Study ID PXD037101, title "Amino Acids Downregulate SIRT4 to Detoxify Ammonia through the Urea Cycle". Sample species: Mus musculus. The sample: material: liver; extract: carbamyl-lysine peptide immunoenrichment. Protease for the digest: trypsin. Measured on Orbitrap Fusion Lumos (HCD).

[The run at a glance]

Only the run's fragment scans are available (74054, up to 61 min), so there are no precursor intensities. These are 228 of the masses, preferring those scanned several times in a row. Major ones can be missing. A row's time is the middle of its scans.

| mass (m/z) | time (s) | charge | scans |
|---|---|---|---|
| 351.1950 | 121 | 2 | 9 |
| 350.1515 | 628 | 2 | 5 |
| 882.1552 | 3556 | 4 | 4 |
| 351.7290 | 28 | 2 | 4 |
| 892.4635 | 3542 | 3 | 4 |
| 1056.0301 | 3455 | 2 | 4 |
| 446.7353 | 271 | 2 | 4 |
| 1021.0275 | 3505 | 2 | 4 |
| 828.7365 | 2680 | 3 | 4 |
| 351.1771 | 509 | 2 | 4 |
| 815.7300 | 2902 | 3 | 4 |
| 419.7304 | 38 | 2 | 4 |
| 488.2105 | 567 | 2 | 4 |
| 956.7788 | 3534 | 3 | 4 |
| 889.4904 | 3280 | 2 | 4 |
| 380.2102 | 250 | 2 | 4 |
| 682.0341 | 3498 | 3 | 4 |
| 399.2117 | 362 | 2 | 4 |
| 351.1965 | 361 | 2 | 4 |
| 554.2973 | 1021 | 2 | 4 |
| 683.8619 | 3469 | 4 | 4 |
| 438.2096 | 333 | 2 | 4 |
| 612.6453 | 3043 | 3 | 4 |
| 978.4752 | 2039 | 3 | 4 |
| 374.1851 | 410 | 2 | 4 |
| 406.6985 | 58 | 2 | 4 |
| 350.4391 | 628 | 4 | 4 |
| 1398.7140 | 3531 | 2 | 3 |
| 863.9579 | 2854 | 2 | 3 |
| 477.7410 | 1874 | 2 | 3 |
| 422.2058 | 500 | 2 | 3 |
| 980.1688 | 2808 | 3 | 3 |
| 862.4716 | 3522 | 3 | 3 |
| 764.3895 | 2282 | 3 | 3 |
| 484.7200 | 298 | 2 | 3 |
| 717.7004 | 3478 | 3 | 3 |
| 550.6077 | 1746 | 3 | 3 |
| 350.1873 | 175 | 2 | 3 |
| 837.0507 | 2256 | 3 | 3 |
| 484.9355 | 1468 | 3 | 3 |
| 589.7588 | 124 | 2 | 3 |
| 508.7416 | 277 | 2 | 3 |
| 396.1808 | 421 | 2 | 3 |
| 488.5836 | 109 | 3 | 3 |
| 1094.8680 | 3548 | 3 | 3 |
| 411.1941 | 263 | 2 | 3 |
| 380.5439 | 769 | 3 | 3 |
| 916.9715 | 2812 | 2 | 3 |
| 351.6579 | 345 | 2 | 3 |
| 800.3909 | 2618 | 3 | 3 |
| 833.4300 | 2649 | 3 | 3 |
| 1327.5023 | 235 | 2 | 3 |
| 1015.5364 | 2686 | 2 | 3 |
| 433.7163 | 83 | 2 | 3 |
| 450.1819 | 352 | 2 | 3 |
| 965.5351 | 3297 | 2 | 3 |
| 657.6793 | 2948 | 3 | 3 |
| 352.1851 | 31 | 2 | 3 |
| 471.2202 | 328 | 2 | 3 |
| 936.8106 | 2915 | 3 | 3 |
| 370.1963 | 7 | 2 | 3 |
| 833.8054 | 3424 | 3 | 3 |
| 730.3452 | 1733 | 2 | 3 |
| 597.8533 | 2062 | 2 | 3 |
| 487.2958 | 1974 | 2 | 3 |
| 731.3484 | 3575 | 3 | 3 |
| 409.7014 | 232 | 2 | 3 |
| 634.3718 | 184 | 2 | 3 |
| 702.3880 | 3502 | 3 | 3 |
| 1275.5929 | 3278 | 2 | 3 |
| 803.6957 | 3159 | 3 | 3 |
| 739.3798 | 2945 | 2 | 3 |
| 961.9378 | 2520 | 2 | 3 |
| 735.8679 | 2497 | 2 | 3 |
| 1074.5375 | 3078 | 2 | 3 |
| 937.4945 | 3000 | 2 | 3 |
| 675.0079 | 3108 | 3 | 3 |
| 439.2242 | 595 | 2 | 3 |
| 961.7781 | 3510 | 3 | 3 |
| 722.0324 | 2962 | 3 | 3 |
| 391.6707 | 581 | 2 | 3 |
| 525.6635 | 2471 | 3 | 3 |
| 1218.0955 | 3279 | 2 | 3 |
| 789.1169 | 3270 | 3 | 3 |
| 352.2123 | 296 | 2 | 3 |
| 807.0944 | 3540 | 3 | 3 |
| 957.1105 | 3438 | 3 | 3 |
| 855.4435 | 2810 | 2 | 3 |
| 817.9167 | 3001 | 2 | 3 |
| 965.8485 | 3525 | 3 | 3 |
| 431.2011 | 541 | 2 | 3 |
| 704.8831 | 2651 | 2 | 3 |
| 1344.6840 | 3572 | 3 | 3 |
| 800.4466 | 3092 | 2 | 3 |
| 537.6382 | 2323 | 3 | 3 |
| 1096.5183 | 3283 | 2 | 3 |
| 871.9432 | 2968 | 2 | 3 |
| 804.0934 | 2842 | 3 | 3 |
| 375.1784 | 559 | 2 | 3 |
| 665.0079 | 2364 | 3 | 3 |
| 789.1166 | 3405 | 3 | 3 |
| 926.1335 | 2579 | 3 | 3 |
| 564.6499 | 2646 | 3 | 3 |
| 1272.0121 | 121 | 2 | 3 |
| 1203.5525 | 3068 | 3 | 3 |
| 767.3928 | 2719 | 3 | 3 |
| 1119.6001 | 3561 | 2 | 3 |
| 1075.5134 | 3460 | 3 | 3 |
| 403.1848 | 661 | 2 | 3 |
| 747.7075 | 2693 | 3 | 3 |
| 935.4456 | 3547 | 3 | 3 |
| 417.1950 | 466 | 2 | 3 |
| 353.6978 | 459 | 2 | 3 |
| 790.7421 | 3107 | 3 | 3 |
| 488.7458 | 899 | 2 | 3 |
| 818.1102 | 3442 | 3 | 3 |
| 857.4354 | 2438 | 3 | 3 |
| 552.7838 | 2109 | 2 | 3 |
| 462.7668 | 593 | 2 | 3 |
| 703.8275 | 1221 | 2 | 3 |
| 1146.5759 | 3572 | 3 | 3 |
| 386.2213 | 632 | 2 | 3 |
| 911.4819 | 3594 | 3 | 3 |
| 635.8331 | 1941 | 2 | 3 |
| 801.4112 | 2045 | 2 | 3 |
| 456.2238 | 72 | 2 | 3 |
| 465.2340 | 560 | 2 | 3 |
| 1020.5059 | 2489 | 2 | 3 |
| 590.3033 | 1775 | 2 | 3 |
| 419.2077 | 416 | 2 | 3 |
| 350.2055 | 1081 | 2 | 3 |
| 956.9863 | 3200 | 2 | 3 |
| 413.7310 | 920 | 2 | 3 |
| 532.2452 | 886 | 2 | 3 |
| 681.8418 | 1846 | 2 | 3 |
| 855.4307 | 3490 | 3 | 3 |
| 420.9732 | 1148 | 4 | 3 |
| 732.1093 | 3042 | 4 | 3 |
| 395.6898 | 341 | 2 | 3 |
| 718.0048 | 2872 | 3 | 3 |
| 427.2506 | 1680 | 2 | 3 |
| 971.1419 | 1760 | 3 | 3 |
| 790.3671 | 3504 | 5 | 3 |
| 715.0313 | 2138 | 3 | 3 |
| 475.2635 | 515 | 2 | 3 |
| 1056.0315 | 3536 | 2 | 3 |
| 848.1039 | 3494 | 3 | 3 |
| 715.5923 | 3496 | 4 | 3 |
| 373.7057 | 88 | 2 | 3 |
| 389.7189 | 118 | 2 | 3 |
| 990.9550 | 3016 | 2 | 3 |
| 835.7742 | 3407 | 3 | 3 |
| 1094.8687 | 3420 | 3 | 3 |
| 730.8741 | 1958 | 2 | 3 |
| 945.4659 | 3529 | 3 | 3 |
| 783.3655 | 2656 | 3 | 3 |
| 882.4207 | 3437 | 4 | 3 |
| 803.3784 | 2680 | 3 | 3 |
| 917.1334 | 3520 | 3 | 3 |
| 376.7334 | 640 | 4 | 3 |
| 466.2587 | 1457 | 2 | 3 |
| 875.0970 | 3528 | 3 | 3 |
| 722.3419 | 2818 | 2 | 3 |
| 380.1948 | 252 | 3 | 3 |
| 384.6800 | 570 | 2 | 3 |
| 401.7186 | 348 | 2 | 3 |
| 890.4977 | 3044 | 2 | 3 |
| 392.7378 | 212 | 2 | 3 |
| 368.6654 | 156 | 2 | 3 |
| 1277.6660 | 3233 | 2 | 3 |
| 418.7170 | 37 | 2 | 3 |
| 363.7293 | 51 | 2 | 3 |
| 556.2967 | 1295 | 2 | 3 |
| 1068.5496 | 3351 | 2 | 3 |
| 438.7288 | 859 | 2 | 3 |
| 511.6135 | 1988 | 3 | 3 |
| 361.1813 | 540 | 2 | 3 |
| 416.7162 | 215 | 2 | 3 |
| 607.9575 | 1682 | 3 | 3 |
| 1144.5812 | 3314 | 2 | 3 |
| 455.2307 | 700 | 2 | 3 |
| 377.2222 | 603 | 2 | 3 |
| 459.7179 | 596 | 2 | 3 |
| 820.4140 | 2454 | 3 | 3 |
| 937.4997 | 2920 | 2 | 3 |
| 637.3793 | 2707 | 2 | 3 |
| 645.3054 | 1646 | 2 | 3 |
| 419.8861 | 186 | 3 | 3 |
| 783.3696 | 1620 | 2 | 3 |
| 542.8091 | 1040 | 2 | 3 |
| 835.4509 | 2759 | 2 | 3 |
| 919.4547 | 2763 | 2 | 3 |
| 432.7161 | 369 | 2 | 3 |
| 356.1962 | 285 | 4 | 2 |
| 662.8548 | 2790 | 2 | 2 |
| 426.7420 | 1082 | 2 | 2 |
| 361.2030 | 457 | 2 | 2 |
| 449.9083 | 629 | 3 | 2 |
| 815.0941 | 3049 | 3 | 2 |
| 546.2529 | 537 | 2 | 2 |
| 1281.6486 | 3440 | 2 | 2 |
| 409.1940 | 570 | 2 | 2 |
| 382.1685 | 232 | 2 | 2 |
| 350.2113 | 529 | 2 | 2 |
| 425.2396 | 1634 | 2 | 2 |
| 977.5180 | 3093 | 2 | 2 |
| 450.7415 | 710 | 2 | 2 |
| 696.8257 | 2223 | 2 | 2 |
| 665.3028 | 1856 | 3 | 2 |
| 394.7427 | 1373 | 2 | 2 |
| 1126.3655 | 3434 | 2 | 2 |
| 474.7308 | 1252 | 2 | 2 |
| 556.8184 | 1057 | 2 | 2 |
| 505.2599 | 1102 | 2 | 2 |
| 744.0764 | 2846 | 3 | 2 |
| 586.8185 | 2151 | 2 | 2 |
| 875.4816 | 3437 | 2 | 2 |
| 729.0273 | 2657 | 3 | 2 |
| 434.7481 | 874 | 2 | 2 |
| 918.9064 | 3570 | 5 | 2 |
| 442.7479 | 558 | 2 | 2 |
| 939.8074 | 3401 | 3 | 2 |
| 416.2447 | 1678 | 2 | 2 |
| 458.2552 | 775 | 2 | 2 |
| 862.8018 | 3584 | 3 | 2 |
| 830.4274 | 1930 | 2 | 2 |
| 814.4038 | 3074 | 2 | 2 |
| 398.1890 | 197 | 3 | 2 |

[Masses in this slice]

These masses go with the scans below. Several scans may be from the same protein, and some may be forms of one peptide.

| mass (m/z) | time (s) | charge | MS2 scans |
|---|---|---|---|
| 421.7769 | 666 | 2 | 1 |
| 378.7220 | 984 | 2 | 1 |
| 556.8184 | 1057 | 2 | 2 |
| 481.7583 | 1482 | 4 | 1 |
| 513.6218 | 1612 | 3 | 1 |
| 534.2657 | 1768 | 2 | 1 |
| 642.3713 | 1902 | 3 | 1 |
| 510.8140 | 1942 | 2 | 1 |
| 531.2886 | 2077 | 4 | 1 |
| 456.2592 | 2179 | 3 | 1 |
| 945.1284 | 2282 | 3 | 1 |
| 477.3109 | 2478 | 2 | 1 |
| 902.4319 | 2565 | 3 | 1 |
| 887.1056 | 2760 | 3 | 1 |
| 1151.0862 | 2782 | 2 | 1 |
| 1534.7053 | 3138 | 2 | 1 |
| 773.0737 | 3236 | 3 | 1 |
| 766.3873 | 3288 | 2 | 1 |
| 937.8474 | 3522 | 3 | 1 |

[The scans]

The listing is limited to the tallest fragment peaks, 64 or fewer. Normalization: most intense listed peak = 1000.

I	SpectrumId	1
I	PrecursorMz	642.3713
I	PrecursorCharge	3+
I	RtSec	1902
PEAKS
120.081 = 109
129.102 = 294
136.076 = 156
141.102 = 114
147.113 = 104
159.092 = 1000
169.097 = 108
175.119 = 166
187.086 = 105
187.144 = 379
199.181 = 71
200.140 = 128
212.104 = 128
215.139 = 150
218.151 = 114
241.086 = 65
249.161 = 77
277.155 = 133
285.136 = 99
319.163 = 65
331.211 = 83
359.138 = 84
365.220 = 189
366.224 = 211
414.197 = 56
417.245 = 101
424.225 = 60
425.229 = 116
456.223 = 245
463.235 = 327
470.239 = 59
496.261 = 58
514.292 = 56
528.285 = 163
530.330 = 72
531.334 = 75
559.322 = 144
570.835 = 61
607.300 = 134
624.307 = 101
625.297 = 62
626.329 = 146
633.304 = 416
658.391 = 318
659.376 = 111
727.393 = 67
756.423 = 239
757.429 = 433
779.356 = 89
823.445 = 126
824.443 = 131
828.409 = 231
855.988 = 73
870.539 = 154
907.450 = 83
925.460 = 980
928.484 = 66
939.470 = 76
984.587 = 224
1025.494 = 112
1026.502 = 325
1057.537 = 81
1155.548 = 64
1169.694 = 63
Peak annotations:
ion	m/z
a2	187.144
y6	658.391
y13++	756.423
y9	984.587
y1	175.119
b9++	528.285
y8	870.539
b2	215.139
y5	559.322
y3	331.211
y15++	855.988
y10	1169.694
Leading candidate: TLAKPNMK[Carbamidomethyl]NIVVVEGVR
How sure: 90%
Lower-ranked matches: none in contention
From: Trifunctional enzyme subunit beta, mitochondrial (Hadhb, Q99JY0)

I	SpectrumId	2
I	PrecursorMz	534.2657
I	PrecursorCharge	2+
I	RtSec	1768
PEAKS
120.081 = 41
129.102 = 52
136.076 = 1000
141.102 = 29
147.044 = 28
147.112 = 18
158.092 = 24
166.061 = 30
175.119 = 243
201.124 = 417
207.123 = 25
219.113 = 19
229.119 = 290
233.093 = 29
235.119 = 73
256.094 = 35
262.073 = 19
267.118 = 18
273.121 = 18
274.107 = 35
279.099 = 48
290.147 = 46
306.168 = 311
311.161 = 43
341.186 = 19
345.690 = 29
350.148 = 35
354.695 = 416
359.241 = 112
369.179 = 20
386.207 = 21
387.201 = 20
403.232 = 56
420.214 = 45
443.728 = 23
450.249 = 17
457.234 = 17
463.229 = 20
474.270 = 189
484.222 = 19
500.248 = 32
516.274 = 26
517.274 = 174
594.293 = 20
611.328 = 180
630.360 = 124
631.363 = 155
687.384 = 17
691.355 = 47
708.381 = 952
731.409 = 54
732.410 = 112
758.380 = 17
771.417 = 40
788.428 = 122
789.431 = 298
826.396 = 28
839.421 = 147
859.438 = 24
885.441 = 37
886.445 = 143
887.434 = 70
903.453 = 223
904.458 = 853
Peak annotations:
ion	m/z
y6	708.381
a2	201.124
y6++	354.695
y5++	306.168
b2	229.119
y1	175.119
y4	474.270
y5	611.328
y7	839.421
y3	359.241
int. PH	235.119
y6-NH3	691.355
y7++	420.214
int. PHD	350.148
y6-H2O++	345.690
int. PH-CO	207.123
y1-NH3	158.092
int. PHDL	463.229
Leading candidate: DLMPHDLAR
How sure: 90%
Lower-ranked matches: none in contention
From: Trifunctional enzyme subunit beta, mitochondrial (Hadhb, Q99JY0)

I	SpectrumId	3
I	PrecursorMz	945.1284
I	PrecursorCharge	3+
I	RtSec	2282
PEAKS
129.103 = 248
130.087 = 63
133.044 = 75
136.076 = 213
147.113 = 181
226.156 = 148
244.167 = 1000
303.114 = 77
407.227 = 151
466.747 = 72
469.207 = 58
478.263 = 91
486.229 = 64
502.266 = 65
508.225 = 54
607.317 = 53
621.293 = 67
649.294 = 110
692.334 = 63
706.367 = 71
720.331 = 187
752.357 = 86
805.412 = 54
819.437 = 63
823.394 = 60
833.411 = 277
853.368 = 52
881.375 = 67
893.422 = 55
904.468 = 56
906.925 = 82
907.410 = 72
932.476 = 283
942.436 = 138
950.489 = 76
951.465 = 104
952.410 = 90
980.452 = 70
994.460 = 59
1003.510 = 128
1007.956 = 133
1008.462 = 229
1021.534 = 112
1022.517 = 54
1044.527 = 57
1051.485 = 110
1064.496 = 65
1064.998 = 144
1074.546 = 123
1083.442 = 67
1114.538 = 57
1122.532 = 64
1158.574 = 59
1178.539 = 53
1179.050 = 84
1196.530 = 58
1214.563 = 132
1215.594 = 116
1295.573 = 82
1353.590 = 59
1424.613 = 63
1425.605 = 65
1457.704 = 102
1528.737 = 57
Peak annotations:
ion	m/z
y2	244.167
b9	932.476
b8	833.411
y1-H2O	129.103
b21++ iso1	1008.462
immonium Y	136.076
b7	720.331
y1	147.113
y3	407.227
y2-H2O	226.156
b22++ iso1	1064.998
b20++	942.436
b21++	1007.956
b10	1003.510
b11	1074.546
y9	1021.534
b6	649.294
y19++	951.465
y14	1457.704
y4	478.263
b19++	906.925
y8	950.489
immonium C(cam)	133.044
y18-NH3++	907.410
b9++	466.747
y6	706.367
a6	621.293
b22++	1064.496
b10++	502.266
b5	486.229
y1-NH3	130.087
y13-NH3++	692.334
b5-NH3	469.207
y15	1528.737
a8	805.412
y5	607.317
Leading candidate: KDGGQYALVAAC[Carbamidomethyl]AAGGQGHAMIVEAYPK
How sure: 99%
Lower-ranked matches: none in contention
From: Trifunctional enzyme subunit beta, mitochondrial (Hadhb, Q99JY0)

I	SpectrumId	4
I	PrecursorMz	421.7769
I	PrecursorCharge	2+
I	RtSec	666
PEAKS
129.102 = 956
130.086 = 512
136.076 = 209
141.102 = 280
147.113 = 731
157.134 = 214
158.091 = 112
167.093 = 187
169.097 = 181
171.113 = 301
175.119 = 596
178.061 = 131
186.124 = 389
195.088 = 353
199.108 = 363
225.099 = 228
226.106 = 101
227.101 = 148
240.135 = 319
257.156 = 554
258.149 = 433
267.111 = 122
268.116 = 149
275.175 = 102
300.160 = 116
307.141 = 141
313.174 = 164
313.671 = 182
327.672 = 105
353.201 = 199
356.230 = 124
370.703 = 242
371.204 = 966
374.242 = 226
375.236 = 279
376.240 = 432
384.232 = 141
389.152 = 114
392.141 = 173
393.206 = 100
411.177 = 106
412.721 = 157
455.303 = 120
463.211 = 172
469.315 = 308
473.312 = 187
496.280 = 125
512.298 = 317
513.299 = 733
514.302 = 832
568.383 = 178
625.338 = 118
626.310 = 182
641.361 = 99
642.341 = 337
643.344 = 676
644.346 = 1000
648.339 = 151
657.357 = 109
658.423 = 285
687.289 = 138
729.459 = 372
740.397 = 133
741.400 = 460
Peak annotations:
ion	m/z
y1-H2O	129.102
y1	147.113
y1-NH3	130.086
y2-NH3	258.149
y6	729.459
b4	469.315
y5	658.423
y3	374.242
a2	157.134
y4	473.312
b5	568.383
y3-H2O	356.230
y2	275.175
Leading candidate: LAK[Carbamidomethyl]VVQK
How sure: 90%
Lower-ranked matches: none in contention
From: Aldehyde dehydrogenase family 16 member A1 (Aldh16a1, Q571I9)

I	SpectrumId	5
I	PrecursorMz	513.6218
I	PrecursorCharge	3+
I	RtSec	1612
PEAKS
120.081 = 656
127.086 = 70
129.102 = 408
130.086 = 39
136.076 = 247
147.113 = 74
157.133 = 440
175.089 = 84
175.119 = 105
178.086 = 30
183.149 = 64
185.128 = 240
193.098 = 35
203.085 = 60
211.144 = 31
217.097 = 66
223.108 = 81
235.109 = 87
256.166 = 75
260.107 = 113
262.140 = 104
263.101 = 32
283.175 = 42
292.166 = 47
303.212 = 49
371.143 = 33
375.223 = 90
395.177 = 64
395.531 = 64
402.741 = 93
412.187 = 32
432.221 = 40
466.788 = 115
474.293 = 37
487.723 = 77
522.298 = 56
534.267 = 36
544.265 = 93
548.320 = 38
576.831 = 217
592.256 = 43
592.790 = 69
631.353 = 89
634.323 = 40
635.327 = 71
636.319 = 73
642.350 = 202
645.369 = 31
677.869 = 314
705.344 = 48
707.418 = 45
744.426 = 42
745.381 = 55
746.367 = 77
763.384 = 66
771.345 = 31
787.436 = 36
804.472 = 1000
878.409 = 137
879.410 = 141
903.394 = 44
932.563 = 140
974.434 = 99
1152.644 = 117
Peak annotations:
ion	m/z
y6	804.472
a2	157.133
y11++	677.869
immonium Y	136.076
b2	185.128
y9++	576.831
y10++	642.350
y7	932.563
y9	1152.644
y7++	466.788
int. AMG	260.107
y1	175.119
y6++	402.741
int. AY	235.109
int. AM-CO	175.089
b3	256.166
int. AM	203.085
y4	522.298
int. YK	292.166
y5	707.418
int. PK[Carbamidomethyl]	283.175
y8++	548.320
Leading candidate: ALAMGYKPK[Carbamidomethyl]AYLR
How sure: 90%
Lower-ranked matches: none in contention
From: Trifunctional enzyme subunit beta, mitochondrial (Hadhb, Q99JY0)

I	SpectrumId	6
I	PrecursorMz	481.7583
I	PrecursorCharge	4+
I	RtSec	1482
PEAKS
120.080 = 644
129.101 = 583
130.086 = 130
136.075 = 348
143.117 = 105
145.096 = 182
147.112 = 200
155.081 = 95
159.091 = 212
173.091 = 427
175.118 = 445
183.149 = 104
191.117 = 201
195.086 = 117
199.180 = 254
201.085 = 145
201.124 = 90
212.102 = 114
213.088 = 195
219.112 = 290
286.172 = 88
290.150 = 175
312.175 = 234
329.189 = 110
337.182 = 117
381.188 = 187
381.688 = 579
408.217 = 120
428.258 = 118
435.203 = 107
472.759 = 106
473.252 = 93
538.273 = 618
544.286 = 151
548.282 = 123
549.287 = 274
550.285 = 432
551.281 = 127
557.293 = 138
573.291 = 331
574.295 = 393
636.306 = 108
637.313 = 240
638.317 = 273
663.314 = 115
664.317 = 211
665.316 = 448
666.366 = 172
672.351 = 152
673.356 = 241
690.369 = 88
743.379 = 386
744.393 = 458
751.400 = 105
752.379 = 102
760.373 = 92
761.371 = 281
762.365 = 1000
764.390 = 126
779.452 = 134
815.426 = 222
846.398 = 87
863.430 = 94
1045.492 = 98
Peak annotations:
ion	m/z
y4	538.273
y1	175.118
y12-H2O++	743.379
b10++	573.291
a2	199.180
y2	312.175
immonium W	159.091
y5	666.366
y6	779.452
b6++	329.189
y12++	752.379
Leading candidate: LLGHHVNGMWLKPEHR
How sure: 90%
Lower-ranked matches: none in contention
From: Aldehyde dehydrogenase family 16 member A1 (Aldh16a1, Q571I9)

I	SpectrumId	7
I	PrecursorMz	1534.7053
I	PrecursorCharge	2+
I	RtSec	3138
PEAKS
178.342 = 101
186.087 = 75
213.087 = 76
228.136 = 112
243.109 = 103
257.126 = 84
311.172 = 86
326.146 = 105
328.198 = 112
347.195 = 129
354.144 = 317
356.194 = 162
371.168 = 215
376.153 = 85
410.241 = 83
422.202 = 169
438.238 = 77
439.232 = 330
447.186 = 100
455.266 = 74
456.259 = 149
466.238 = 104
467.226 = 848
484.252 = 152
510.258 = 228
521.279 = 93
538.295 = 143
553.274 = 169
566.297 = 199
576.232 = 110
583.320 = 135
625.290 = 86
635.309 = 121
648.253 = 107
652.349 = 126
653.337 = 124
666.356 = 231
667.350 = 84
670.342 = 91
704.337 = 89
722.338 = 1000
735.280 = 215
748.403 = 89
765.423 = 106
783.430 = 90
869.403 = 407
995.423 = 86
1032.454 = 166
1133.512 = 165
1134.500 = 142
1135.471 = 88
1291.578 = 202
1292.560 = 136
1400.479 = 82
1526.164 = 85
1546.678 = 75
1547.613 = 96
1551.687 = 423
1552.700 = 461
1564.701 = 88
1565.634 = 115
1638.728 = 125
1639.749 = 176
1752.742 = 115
Peak annotations:
ion	m/z
y6	722.338
b5-NH3	467.226
y13 iso1	1552.700
y13	1551.687
y7	869.403
b4-NH3	354.144
y4	510.258
b4	371.168
int. PEC[Carbamidomethyl]FNS	735.280
y11	1291.578
b6-NH3	566.297
y8	1032.454
y9	1133.512
int. GANI	356.194
b5	484.252
a5	456.259
y19-H2O++	1134.500
b6	583.320
y3	347.195
b7-H2O	652.349
y14	1638.728
b7-NH3	653.337
y15	1752.742
int. NI	228.136
int. PDYAE	576.232
b8-H2O	765.423
b5-H2O	466.238
int. GAN	243.109
int. PDYA	447.186
b7	670.342
b8	783.430
y6-H2O	704.337
y5	625.290
parent-NH3++	1526.164
int. PDY	376.153
b3	257.126
int. PD	213.087
b2	186.087
Leading candidate: QGANIVSLPEC[Carbamidomethyl]FNSPYGTTYFPDYAEK
How sure: 99%
Lower-ranked matches: none in contention
From: Omega-amidase NIT2 (Nit2, Q9JHW2)

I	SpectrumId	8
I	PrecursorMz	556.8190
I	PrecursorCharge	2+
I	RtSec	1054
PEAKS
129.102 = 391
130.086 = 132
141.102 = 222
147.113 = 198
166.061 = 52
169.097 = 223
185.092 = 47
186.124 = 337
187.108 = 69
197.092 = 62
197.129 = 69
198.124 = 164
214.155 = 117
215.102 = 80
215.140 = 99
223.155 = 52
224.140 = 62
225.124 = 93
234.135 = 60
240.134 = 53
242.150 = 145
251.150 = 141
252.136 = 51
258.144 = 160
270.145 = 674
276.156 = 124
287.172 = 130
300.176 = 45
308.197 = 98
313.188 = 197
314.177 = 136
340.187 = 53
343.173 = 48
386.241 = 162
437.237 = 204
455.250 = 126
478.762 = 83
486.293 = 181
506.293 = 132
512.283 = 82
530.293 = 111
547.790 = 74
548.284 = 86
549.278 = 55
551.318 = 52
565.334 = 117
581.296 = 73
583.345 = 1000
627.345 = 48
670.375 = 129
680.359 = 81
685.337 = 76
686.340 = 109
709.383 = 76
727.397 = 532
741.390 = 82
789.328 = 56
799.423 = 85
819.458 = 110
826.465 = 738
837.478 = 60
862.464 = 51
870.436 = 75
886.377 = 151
Peak annotations:
ion	m/z
y5	583.345
y8	826.465
b2-NH3	270.145
y7	727.397
y1-H2O	129.102
int. PPLE	437.237
y1	147.113
y4	486.293
b3	386.241
y2-H2O	258.144
b6++	314.177
y1-NH3	130.086
y9++	506.293
b2	287.172
y6	670.375
y2	276.156
y5-H2O	565.334
b5	530.293
int. PPL	308.197
b5-H2O	512.283
y7-H2O	709.383
b8	837.478
int. PLE	340.187
b6	627.345
int. SP	185.092
Leading candidate: TK[Carbamidomethyl]VGSPPLEK
How sure: 75%
Lower-ranked matches: none in contention
From: Trifunctional enzyme subunit beta, mitochondrial (Hadhb, Q99JY0), if the peptide is right

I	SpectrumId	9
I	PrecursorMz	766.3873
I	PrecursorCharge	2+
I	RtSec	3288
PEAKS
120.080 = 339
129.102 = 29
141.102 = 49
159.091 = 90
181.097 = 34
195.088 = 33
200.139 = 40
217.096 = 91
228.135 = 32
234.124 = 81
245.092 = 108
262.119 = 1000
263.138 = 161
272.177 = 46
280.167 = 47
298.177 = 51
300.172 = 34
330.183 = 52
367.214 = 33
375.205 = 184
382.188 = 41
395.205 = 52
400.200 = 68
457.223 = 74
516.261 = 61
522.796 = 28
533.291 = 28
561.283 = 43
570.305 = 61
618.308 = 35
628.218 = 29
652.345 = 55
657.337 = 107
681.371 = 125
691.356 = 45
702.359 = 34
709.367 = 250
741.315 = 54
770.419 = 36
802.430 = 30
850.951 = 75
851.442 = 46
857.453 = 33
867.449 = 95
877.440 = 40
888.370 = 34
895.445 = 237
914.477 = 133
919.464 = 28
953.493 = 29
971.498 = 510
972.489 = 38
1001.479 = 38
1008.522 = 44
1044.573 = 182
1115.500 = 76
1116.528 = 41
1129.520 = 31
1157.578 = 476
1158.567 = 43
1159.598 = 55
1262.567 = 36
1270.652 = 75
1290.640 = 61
Peak annotations:
ion	m/z
b2	262.119
y10	971.498
y11	1157.578
immonium F	120.080
b3	375.205
y2	263.138
y9	914.477
b2-NH3	245.092
y6	657.337
immonium W	159.091
a2	234.124
y12	1270.652
y4	457.223
y3	400.200
y5	570.305
int. SLGH	395.205
int. IW-CO	272.177
b4	561.283
y3-H2O	382.188
int. NI-CO	200.139
y7	770.419
b5	618.308
int. IW	300.172
y8	857.453
int. GH	195.088
int. NI	228.135
y10-H2O	953.493
a4	533.291
Leading candidate: FNIWGGSLSLGHPF
How sure: 99%
Lower-ranked matches: none in contention
From: Trifunctional enzyme subunit beta, mitochondrial (Hadhb, Q99JY0)

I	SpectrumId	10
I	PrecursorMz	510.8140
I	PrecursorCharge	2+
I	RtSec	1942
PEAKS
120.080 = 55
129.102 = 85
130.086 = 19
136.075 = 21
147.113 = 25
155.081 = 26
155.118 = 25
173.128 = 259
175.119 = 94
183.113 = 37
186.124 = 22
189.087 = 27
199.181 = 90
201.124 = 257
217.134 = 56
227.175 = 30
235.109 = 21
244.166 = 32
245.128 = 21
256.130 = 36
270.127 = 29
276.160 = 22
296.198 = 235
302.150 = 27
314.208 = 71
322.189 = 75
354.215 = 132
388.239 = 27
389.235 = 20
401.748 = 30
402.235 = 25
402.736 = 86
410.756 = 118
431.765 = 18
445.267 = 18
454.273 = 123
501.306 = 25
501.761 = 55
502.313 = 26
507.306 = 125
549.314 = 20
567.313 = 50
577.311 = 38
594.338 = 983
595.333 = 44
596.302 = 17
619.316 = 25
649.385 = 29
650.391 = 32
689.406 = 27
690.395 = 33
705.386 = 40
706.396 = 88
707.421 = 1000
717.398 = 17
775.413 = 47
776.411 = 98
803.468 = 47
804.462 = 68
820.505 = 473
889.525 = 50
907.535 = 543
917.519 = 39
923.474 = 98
Peak annotations:
ion	m/z
y5	707.421
y4	594.338
y7	907.535
y6	820.505
a2	173.128
b2	201.124
b3-H2O	296.198
y5++	354.215
y3	507.306
y7++	454.273
y6++	410.756
y1	175.119
int. LL-CO	199.181
y2	322.189
b3	314.208
immonium F	120.080
y7-H2O	889.525
y4-NH3	577.311
b2-H2O	183.113
y5-NH3	690.395
int. LL	227.175
y6-H2O++	401.748
y5-H2O	689.406
y7-H2O++	445.267
Leading candidate: LSLLSK[Carbamidomethyl]FR
How sure: 90%
Lower-ranked matches: none in contention
From: Trifunctional enzyme subunit beta, mitochondrial (Hadhb, Q99JY0) (or a close relative)

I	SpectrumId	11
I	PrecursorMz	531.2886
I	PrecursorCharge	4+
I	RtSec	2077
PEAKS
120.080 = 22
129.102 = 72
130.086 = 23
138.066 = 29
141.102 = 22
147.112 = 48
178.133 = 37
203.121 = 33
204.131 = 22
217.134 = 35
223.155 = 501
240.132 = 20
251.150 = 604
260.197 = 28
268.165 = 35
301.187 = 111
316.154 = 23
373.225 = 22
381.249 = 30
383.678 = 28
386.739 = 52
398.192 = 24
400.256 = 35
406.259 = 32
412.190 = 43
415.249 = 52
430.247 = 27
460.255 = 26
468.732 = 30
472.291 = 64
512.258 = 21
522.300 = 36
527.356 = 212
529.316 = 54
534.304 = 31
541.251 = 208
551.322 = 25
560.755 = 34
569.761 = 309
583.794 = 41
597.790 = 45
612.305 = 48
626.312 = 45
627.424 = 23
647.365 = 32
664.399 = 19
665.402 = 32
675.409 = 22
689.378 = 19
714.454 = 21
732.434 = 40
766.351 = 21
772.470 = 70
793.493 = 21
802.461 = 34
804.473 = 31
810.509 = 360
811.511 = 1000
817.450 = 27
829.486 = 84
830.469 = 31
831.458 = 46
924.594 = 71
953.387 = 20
Peak annotations:
ion	m/z
b10++	541.251
y3	301.187
y7	829.486
y1-H2O	129.102
y7++	415.249
y1	147.112
y15-H2O++	831.458
b11++	597.790
y6	732.434
y4	400.256
b7++	383.678
y1-NH3	130.086
y2	204.131
immonium F	120.080
b7	766.351
Leading candidate: KAQDEGHLSDIVPFK[Carbamidomethyl]VPGK
How sure: 55%
Lower-ranked matches: K[Carbamidomethyl]AQDEGHLSDIVPFKVPGK [15%]
From: Trifunctional enzyme subunit beta, mitochondrial (Hadhb, Q99JY0), if the peptide is right

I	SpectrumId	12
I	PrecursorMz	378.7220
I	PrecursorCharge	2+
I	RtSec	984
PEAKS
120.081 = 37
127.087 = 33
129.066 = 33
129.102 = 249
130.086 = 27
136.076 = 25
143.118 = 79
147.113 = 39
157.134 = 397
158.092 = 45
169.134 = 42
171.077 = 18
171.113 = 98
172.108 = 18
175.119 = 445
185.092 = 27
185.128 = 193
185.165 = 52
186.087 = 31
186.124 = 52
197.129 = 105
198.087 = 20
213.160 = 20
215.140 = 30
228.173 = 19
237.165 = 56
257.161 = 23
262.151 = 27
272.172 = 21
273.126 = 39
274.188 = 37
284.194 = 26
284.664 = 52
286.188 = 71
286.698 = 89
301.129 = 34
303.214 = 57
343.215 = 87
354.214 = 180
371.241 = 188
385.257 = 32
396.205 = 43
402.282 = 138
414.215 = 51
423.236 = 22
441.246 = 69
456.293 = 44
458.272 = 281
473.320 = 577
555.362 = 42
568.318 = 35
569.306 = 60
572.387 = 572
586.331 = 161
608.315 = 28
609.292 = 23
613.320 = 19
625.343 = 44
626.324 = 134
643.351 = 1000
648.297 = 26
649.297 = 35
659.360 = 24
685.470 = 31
Peak annotations:
ion	m/z
y6	643.351
y1	175.119
y4	458.272
y3	371.241
y3-NH3	354.214
y5	586.331
y6-NH3	626.324
int. PV	197.129
b2	171.113
a2	143.118
y4-NH3	441.246
y5-NH3	569.306
y5-H2O++	284.664
y1-NH3	158.092
y6-H2O	625.343
int. PV-CO	169.134
y2	274.188
y5-H2O	568.318
int. GQ	186.087
int. SP	185.092
y2-NH3	257.161
Leading candidate: IGQSPVR
How sure: 99%
Lower-ranked matches: none in contention
From: Lambda-crystallin homolog (Cryl1, Q99KP3)

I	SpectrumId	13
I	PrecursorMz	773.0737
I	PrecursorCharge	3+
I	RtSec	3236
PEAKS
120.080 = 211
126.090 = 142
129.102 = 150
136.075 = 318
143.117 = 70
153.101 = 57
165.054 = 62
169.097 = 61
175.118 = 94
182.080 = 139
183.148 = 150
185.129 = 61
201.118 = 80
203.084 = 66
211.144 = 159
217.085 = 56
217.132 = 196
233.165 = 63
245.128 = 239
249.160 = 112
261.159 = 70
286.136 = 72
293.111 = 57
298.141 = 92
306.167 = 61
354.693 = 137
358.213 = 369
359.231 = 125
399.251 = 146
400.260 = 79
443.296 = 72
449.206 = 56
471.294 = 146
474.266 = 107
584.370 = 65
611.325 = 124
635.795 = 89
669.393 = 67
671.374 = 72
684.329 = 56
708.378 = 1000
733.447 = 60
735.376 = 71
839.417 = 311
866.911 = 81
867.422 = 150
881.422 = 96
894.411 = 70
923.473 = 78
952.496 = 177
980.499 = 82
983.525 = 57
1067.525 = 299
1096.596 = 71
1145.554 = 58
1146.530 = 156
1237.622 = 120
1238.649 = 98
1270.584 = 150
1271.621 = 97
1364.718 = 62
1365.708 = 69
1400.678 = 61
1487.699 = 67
Compared with scan 2, the neutral mass is about 1249.68 Da heavier. The peaks in common include scan 2's y1, y4, y5, y5++, y6, y6++ and y7.
Peak annotations:
ion	m/z
y6	708.378
b3	358.213
immonium Y	136.075
y7	839.417
y9	1067.525
int. PF	245.128
immonium F	120.080
int. PF-CO	217.132
y8	952.496
b2	211.144
y15++	867.422
a2	183.148
b4	471.294
y6++	354.693
y5	611.325
y4	474.266
y1	175.118
y17++	980.499
y19+++	735.376
int. FL	261.159
b12	1365.708
b5	584.370
int. FL-CO	233.165
int. LA	185.129
y5++	306.167
Leading candidate: IPFLLSGTSYK[Carbamyl]DLMPHDLAR
How sure: 85%
Lower-ranked matches: none in contention
From: Trifunctional enzyme subunit beta, mitochondrial (Hadhb, Q99JY0)

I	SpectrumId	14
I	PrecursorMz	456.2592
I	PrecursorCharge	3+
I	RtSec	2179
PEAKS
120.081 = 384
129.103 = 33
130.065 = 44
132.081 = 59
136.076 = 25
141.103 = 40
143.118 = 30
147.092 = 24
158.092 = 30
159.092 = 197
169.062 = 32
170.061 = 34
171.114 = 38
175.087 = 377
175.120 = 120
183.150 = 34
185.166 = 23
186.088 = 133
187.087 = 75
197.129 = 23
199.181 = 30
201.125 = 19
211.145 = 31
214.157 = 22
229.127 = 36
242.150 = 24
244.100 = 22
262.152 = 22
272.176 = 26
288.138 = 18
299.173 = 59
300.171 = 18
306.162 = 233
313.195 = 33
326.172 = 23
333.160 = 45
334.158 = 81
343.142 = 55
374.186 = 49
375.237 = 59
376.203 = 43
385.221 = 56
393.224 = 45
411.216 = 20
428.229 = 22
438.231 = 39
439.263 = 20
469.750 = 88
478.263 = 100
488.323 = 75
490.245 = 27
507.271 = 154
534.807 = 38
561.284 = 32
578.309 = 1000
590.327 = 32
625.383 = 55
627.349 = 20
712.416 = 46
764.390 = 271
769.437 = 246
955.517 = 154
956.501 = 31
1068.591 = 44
Peak annotations:
ion	m/z
y7	769.437
immonium W	159.092
y8	955.517
y1	175.120
y8++	478.263
y8-NH3++	469.750
y4	488.323
b3	299.173
y3	375.237
y7++	385.221
y5	625.383
y6	712.416
y9	1068.591
y9++	534.807
b2	171.114
y5++	313.195
y10-NH3++	590.327
a2	143.118
y1-NH3	158.092
int. QLW	428.229
y2	262.152
y11++	627.349
Leading candidate: LGQLWGSHLISR
How sure: 99%
Lower-ranked matches: none in contention
From: Uncharacterized aarF domain-containing protein kinase 5 (Adck5, Q80V03)
Further peaks fit a co-eluting peptide: FWANFAR (2+, m/z 456.23): b2 334.158, y3 393.224, y4 507.271, y5 578.309, y6 764.390

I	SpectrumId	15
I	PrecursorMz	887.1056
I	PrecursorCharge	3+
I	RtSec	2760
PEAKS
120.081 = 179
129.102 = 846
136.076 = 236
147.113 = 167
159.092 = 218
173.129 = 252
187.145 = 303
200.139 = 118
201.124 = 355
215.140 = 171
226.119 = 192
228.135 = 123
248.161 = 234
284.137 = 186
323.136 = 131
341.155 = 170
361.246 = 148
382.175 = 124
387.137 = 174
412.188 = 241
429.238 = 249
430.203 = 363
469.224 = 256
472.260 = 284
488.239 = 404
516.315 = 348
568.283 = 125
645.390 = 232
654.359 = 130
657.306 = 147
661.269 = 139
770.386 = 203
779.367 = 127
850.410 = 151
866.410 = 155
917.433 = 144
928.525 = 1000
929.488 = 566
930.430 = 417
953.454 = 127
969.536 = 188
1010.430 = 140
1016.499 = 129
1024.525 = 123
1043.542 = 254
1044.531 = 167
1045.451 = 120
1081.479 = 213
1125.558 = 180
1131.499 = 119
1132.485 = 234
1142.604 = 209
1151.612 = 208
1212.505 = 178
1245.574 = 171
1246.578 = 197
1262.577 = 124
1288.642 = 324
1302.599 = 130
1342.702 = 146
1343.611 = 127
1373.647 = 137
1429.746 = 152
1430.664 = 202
Peak annotations:
ion	m/z
y8	928.525
y1-H2O	129.102
y9	1043.542
b4-H2O	412.188
immonium Y	136.076
y2	248.161
y6	645.390
immonium W	159.092
y10	1142.604
y1	147.113
b16++	866.410
y13	1429.746
b8	850.410
y3	361.246
b7	779.367
Leading candidate: DDKASYVAWGHSTVVDPWGQVLTK
How sure: 90%
Lower-ranked matches: none in contention
From: Omega-amidase NIT2 (Nit2, Q9JHW2)

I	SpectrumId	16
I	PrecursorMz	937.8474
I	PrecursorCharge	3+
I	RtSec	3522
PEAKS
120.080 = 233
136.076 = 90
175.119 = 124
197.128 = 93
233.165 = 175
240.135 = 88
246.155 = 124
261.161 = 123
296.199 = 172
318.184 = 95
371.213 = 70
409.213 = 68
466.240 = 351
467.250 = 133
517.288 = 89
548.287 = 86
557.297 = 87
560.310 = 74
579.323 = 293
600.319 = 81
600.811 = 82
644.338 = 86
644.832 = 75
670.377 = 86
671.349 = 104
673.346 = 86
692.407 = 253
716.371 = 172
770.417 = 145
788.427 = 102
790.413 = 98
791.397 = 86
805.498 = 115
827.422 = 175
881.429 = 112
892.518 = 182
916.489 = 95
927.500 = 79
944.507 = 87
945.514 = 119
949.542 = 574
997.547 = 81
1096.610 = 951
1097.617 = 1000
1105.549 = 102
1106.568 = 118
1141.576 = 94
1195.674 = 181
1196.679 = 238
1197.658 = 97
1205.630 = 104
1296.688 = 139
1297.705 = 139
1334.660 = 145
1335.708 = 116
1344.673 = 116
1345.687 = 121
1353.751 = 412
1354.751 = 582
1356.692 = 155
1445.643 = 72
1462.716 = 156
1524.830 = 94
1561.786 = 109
Peak annotations: -
Leading candidate: no reliable match

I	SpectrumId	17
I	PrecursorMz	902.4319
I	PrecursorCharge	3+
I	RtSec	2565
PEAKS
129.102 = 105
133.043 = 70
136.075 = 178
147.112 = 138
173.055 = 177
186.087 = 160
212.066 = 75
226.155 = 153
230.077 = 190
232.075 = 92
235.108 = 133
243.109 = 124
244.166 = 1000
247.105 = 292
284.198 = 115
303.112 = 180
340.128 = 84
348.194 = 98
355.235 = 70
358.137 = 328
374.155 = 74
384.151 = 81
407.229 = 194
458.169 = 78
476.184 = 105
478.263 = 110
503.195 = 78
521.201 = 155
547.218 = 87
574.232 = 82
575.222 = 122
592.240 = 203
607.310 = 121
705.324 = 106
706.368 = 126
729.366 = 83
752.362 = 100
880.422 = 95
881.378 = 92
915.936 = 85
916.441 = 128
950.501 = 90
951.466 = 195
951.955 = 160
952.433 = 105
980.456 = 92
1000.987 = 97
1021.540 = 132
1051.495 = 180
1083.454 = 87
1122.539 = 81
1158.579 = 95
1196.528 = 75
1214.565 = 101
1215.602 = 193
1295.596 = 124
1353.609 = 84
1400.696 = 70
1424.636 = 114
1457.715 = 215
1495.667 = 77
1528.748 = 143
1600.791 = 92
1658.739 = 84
Against scan 3, the neutral mass is about 128.09 Da lighter. Shared peaks include scan 3's y4, y5, y6, y8, y9, y14, y15 and y19++. Shifted by that mass: that scan's b5 to 358.137 (b4 here), b6 to 521.201 (b5 here), b7 to 592.240 (b6 here), b8 to 705.324 (b7 here).
Peak annotations:
ion	m/z
y2	244.166
b4	358.137
y14	1457.715
b6	592.240
y19++	951.466
y3	407.229
y11	1215.602
b3	230.077
int. AAC[Carbamidomethyl]	303.112
immonium Y	136.075
b2	173.055
int. GQ	186.087
b5	521.201
y2-H2O	226.155
y15	1528.748
y1	147.112
int. YA	235.108
y9	1021.540
y18++ iso1	916.441
y6	706.368
int. GGQ	243.109
y5	607.310
int. ALV	284.198
y4	478.263
b7	705.324
y1-H2O	129.102
int. YAL	348.194
y20++	1000.987
y17++	880.422
y10	1158.579
int. AC[Carbamidomethyl]	232.075
y8	950.501
y18++	915.936
b4-H2O	340.128
y14++	729.366
b6-H2O	574.232
b5-H2O	503.195
b3-H2O	212.066
int. ALVA	355.235
y13	1400.696
immonium C(cam)	133.043
Leading candidate: DGGQYALVAAC[Carbamidomethyl]AAGGQGHAMIVEAYPK
How sure: 99%
Lower-ranked matches: none in contention
From: Trifunctional enzyme subunit beta, mitochondrial (Hadhb, Q99JY0)

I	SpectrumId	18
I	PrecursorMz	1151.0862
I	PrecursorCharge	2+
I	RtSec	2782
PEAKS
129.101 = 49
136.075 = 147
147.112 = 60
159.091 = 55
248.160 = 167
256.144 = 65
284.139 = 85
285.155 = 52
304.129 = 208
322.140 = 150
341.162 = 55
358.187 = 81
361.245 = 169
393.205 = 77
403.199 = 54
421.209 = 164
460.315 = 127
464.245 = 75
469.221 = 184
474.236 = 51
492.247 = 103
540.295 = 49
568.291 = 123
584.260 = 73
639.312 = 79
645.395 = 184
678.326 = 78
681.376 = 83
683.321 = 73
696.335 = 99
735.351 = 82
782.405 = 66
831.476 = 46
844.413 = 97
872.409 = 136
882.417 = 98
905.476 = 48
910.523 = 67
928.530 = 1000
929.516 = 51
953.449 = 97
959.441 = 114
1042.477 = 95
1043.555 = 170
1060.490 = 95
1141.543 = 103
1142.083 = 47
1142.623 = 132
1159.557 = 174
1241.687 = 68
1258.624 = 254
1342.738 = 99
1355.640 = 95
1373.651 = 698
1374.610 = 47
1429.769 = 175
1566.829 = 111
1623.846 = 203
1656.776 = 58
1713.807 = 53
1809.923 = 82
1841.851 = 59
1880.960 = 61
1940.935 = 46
Compared with scan 15, the neutral mass is about 358.14 Da lighter. Recurring here: that scan's y1, y2, y3, y6, y8, y9, y10 and y13.
Peak annotations:
ion	m/z
y8	928.530
b13	1373.651
b12	1258.624
b3-H2O	304.129
y15	1623.846
y6	645.395
int. PWGQ	469.221
y13	1429.769
b11	1159.557
y9	1043.555
y3	361.245
y2	248.160
b4	421.209
b3	322.140
immonium Y	136.075
b8	872.409
y10	1142.623
y4	460.315
int. PWGQV	568.291
b9	959.441
y14	1566.829
b5	492.247
b11-H2O	1141.543
y12	1342.738
a8	844.413
b10-H2O	1042.477
b10	1060.490
b13-H2O	1355.640
int. PW	284.139
int. PWGQVL	681.376
y16	1809.923
b7	735.351
b6	678.326
y11	1241.687
y8-H2O	910.523
int. PW-CO	256.144
y17	1880.960
y1	147.112
b17	1841.851
b15	1656.776
int. PWG	341.162
immonium W	159.091
b4-H2O	403.199
b16	1713.807
int. GQV	285.155
b5-H2O	474.236
y1-H2O	129.101
y16++	905.476
parent-H2O++	1142.083
y7	831.476
b18	1940.935
Leading candidate: ASYVAWGHSTVVDPWGQVLTK
How sure: 99%
Lower-ranked matches: none in contention
From: Omega-amidase NIT2 (Nit2, Q9JHW2)

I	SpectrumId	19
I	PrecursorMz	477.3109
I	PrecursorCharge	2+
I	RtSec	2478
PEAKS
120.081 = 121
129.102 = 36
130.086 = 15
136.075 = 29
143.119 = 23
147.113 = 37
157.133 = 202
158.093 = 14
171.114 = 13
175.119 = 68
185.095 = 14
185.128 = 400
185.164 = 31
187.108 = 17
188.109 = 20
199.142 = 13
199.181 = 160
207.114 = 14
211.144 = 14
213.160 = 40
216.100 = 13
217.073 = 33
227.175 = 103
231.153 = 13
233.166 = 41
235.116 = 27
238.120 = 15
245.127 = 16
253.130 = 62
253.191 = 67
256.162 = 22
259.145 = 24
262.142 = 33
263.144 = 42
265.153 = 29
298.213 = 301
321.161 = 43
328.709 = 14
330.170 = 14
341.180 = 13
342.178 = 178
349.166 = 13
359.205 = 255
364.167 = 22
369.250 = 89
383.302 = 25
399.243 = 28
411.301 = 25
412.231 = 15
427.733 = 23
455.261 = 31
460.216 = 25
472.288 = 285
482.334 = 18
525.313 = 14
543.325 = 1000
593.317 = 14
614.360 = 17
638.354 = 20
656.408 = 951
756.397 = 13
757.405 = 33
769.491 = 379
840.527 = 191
Peak annotations:
ion	m/z
y5	543.325
y6	656.408
b2	185.128
y7	769.491
b3	298.213
y4	472.288
y3	359.205
a2	157.133
y8	840.527
y3-NH3	342.178
int. IL-CO	199.181
int. IL	227.175
int. AILA	369.250
y1	175.119
y4-NH3	455.261
b4	411.301
a4	383.302
b5	482.334
y2-NH3	245.127
int. LP	211.144
y1-NH3	158.093
y5-H2O	525.313
y6++	328.709
Leading candidate: LAILALPSR
How sure: 99%
Lower-ranked matches: none in contention
From: Glycolipid transfer protein domain-containing protein 2 (Gltpd2, Q8K0R6)

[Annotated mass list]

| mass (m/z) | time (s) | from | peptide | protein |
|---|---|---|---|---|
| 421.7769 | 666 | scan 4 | LAK[Carbamidomethyl]VVQK | Aldh16a1 |
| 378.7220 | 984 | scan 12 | IGQSPVR | Cryl1 |
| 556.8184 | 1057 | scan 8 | TK[Carbamidomethyl]VGSPPLEK (uncertain) | Hadhb, if the peptide is right |
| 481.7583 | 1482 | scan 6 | LLGHHVNGMWLKPEHR | Aldh16a1 |
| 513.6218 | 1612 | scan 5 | ALAMGYKPK[Carbamidomethyl]AYLR | Hadhb |
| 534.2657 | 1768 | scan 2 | DLMPHDLAR | Hadhb |
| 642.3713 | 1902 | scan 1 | TLAKPNMK[Carbamidomethyl]NIVVVEGVR | Hadhb |
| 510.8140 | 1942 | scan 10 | LSLLSK[Carbamidomethyl]FR | Hadhb (or a close relative) |
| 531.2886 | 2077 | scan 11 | KAQDEGHLSDIVPFK[Carbamidomethyl]VPGK (uncertain) | Hadhb, if the peptide is right |
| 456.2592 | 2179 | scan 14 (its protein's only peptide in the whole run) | LGQLWGSHLISR | Adck5 (rests on one peptide) |
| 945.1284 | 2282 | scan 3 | KDGGQYALVAAC[Carbamidomethyl]AAGGQGHAMIVEAYPK | Hadhb |
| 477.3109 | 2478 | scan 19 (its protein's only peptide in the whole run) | LAILALPSR | Gltpd2 (rests on one peptide) |
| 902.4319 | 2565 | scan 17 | DGGQYALVAAC[Carbamidomethyl]AAGGQGHAMIVEAYPK | Hadhb |
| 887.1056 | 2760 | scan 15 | DDKASYVAWGHSTVVDPWGQVLTK | Nit2 |
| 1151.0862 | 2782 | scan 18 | ASYVAWGHSTVVDPWGQVLTK | Nit2 |
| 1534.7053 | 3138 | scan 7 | QGANIVSLPEC[Carbamidomethyl]FNSPYGTTYFPDYAEK | Nit2 |
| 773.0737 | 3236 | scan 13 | IPFLLSGTSYK[Carbamyl]DLMPHDLAR | Hadhb |
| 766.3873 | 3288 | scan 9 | FNIWGGSLSLGHPF | Hadhb |
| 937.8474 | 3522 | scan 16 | unassigned | - |

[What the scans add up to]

- Scans 1, 2, 3, 5, 9, 10, 13 and 17: 8 peptides of Trifunctional enzyme subunit beta, mitochondrial (Hadhb, Q99JY0). These scans cover residues 46-82, 197-204, 327-339, 418-431 and 448-475 of its 475 residues. 1 of the peptides could also come from a close relative. Scans 8 and 11 may belong here too.
- Scans 4 and 6: 2 peptides of Aldehyde dehydrogenase family 16 member A1 (Aldh16a1, Q571I9). These scans cover residues 39-54 and 108-114 of its 802 residues.
- Scans 7, 15 and 18: 3 peptides of Omega-amidase NIT2 (Nit2, Q9JHW2). These scans cover residues 34-60 and 211-234 of its 276 residues.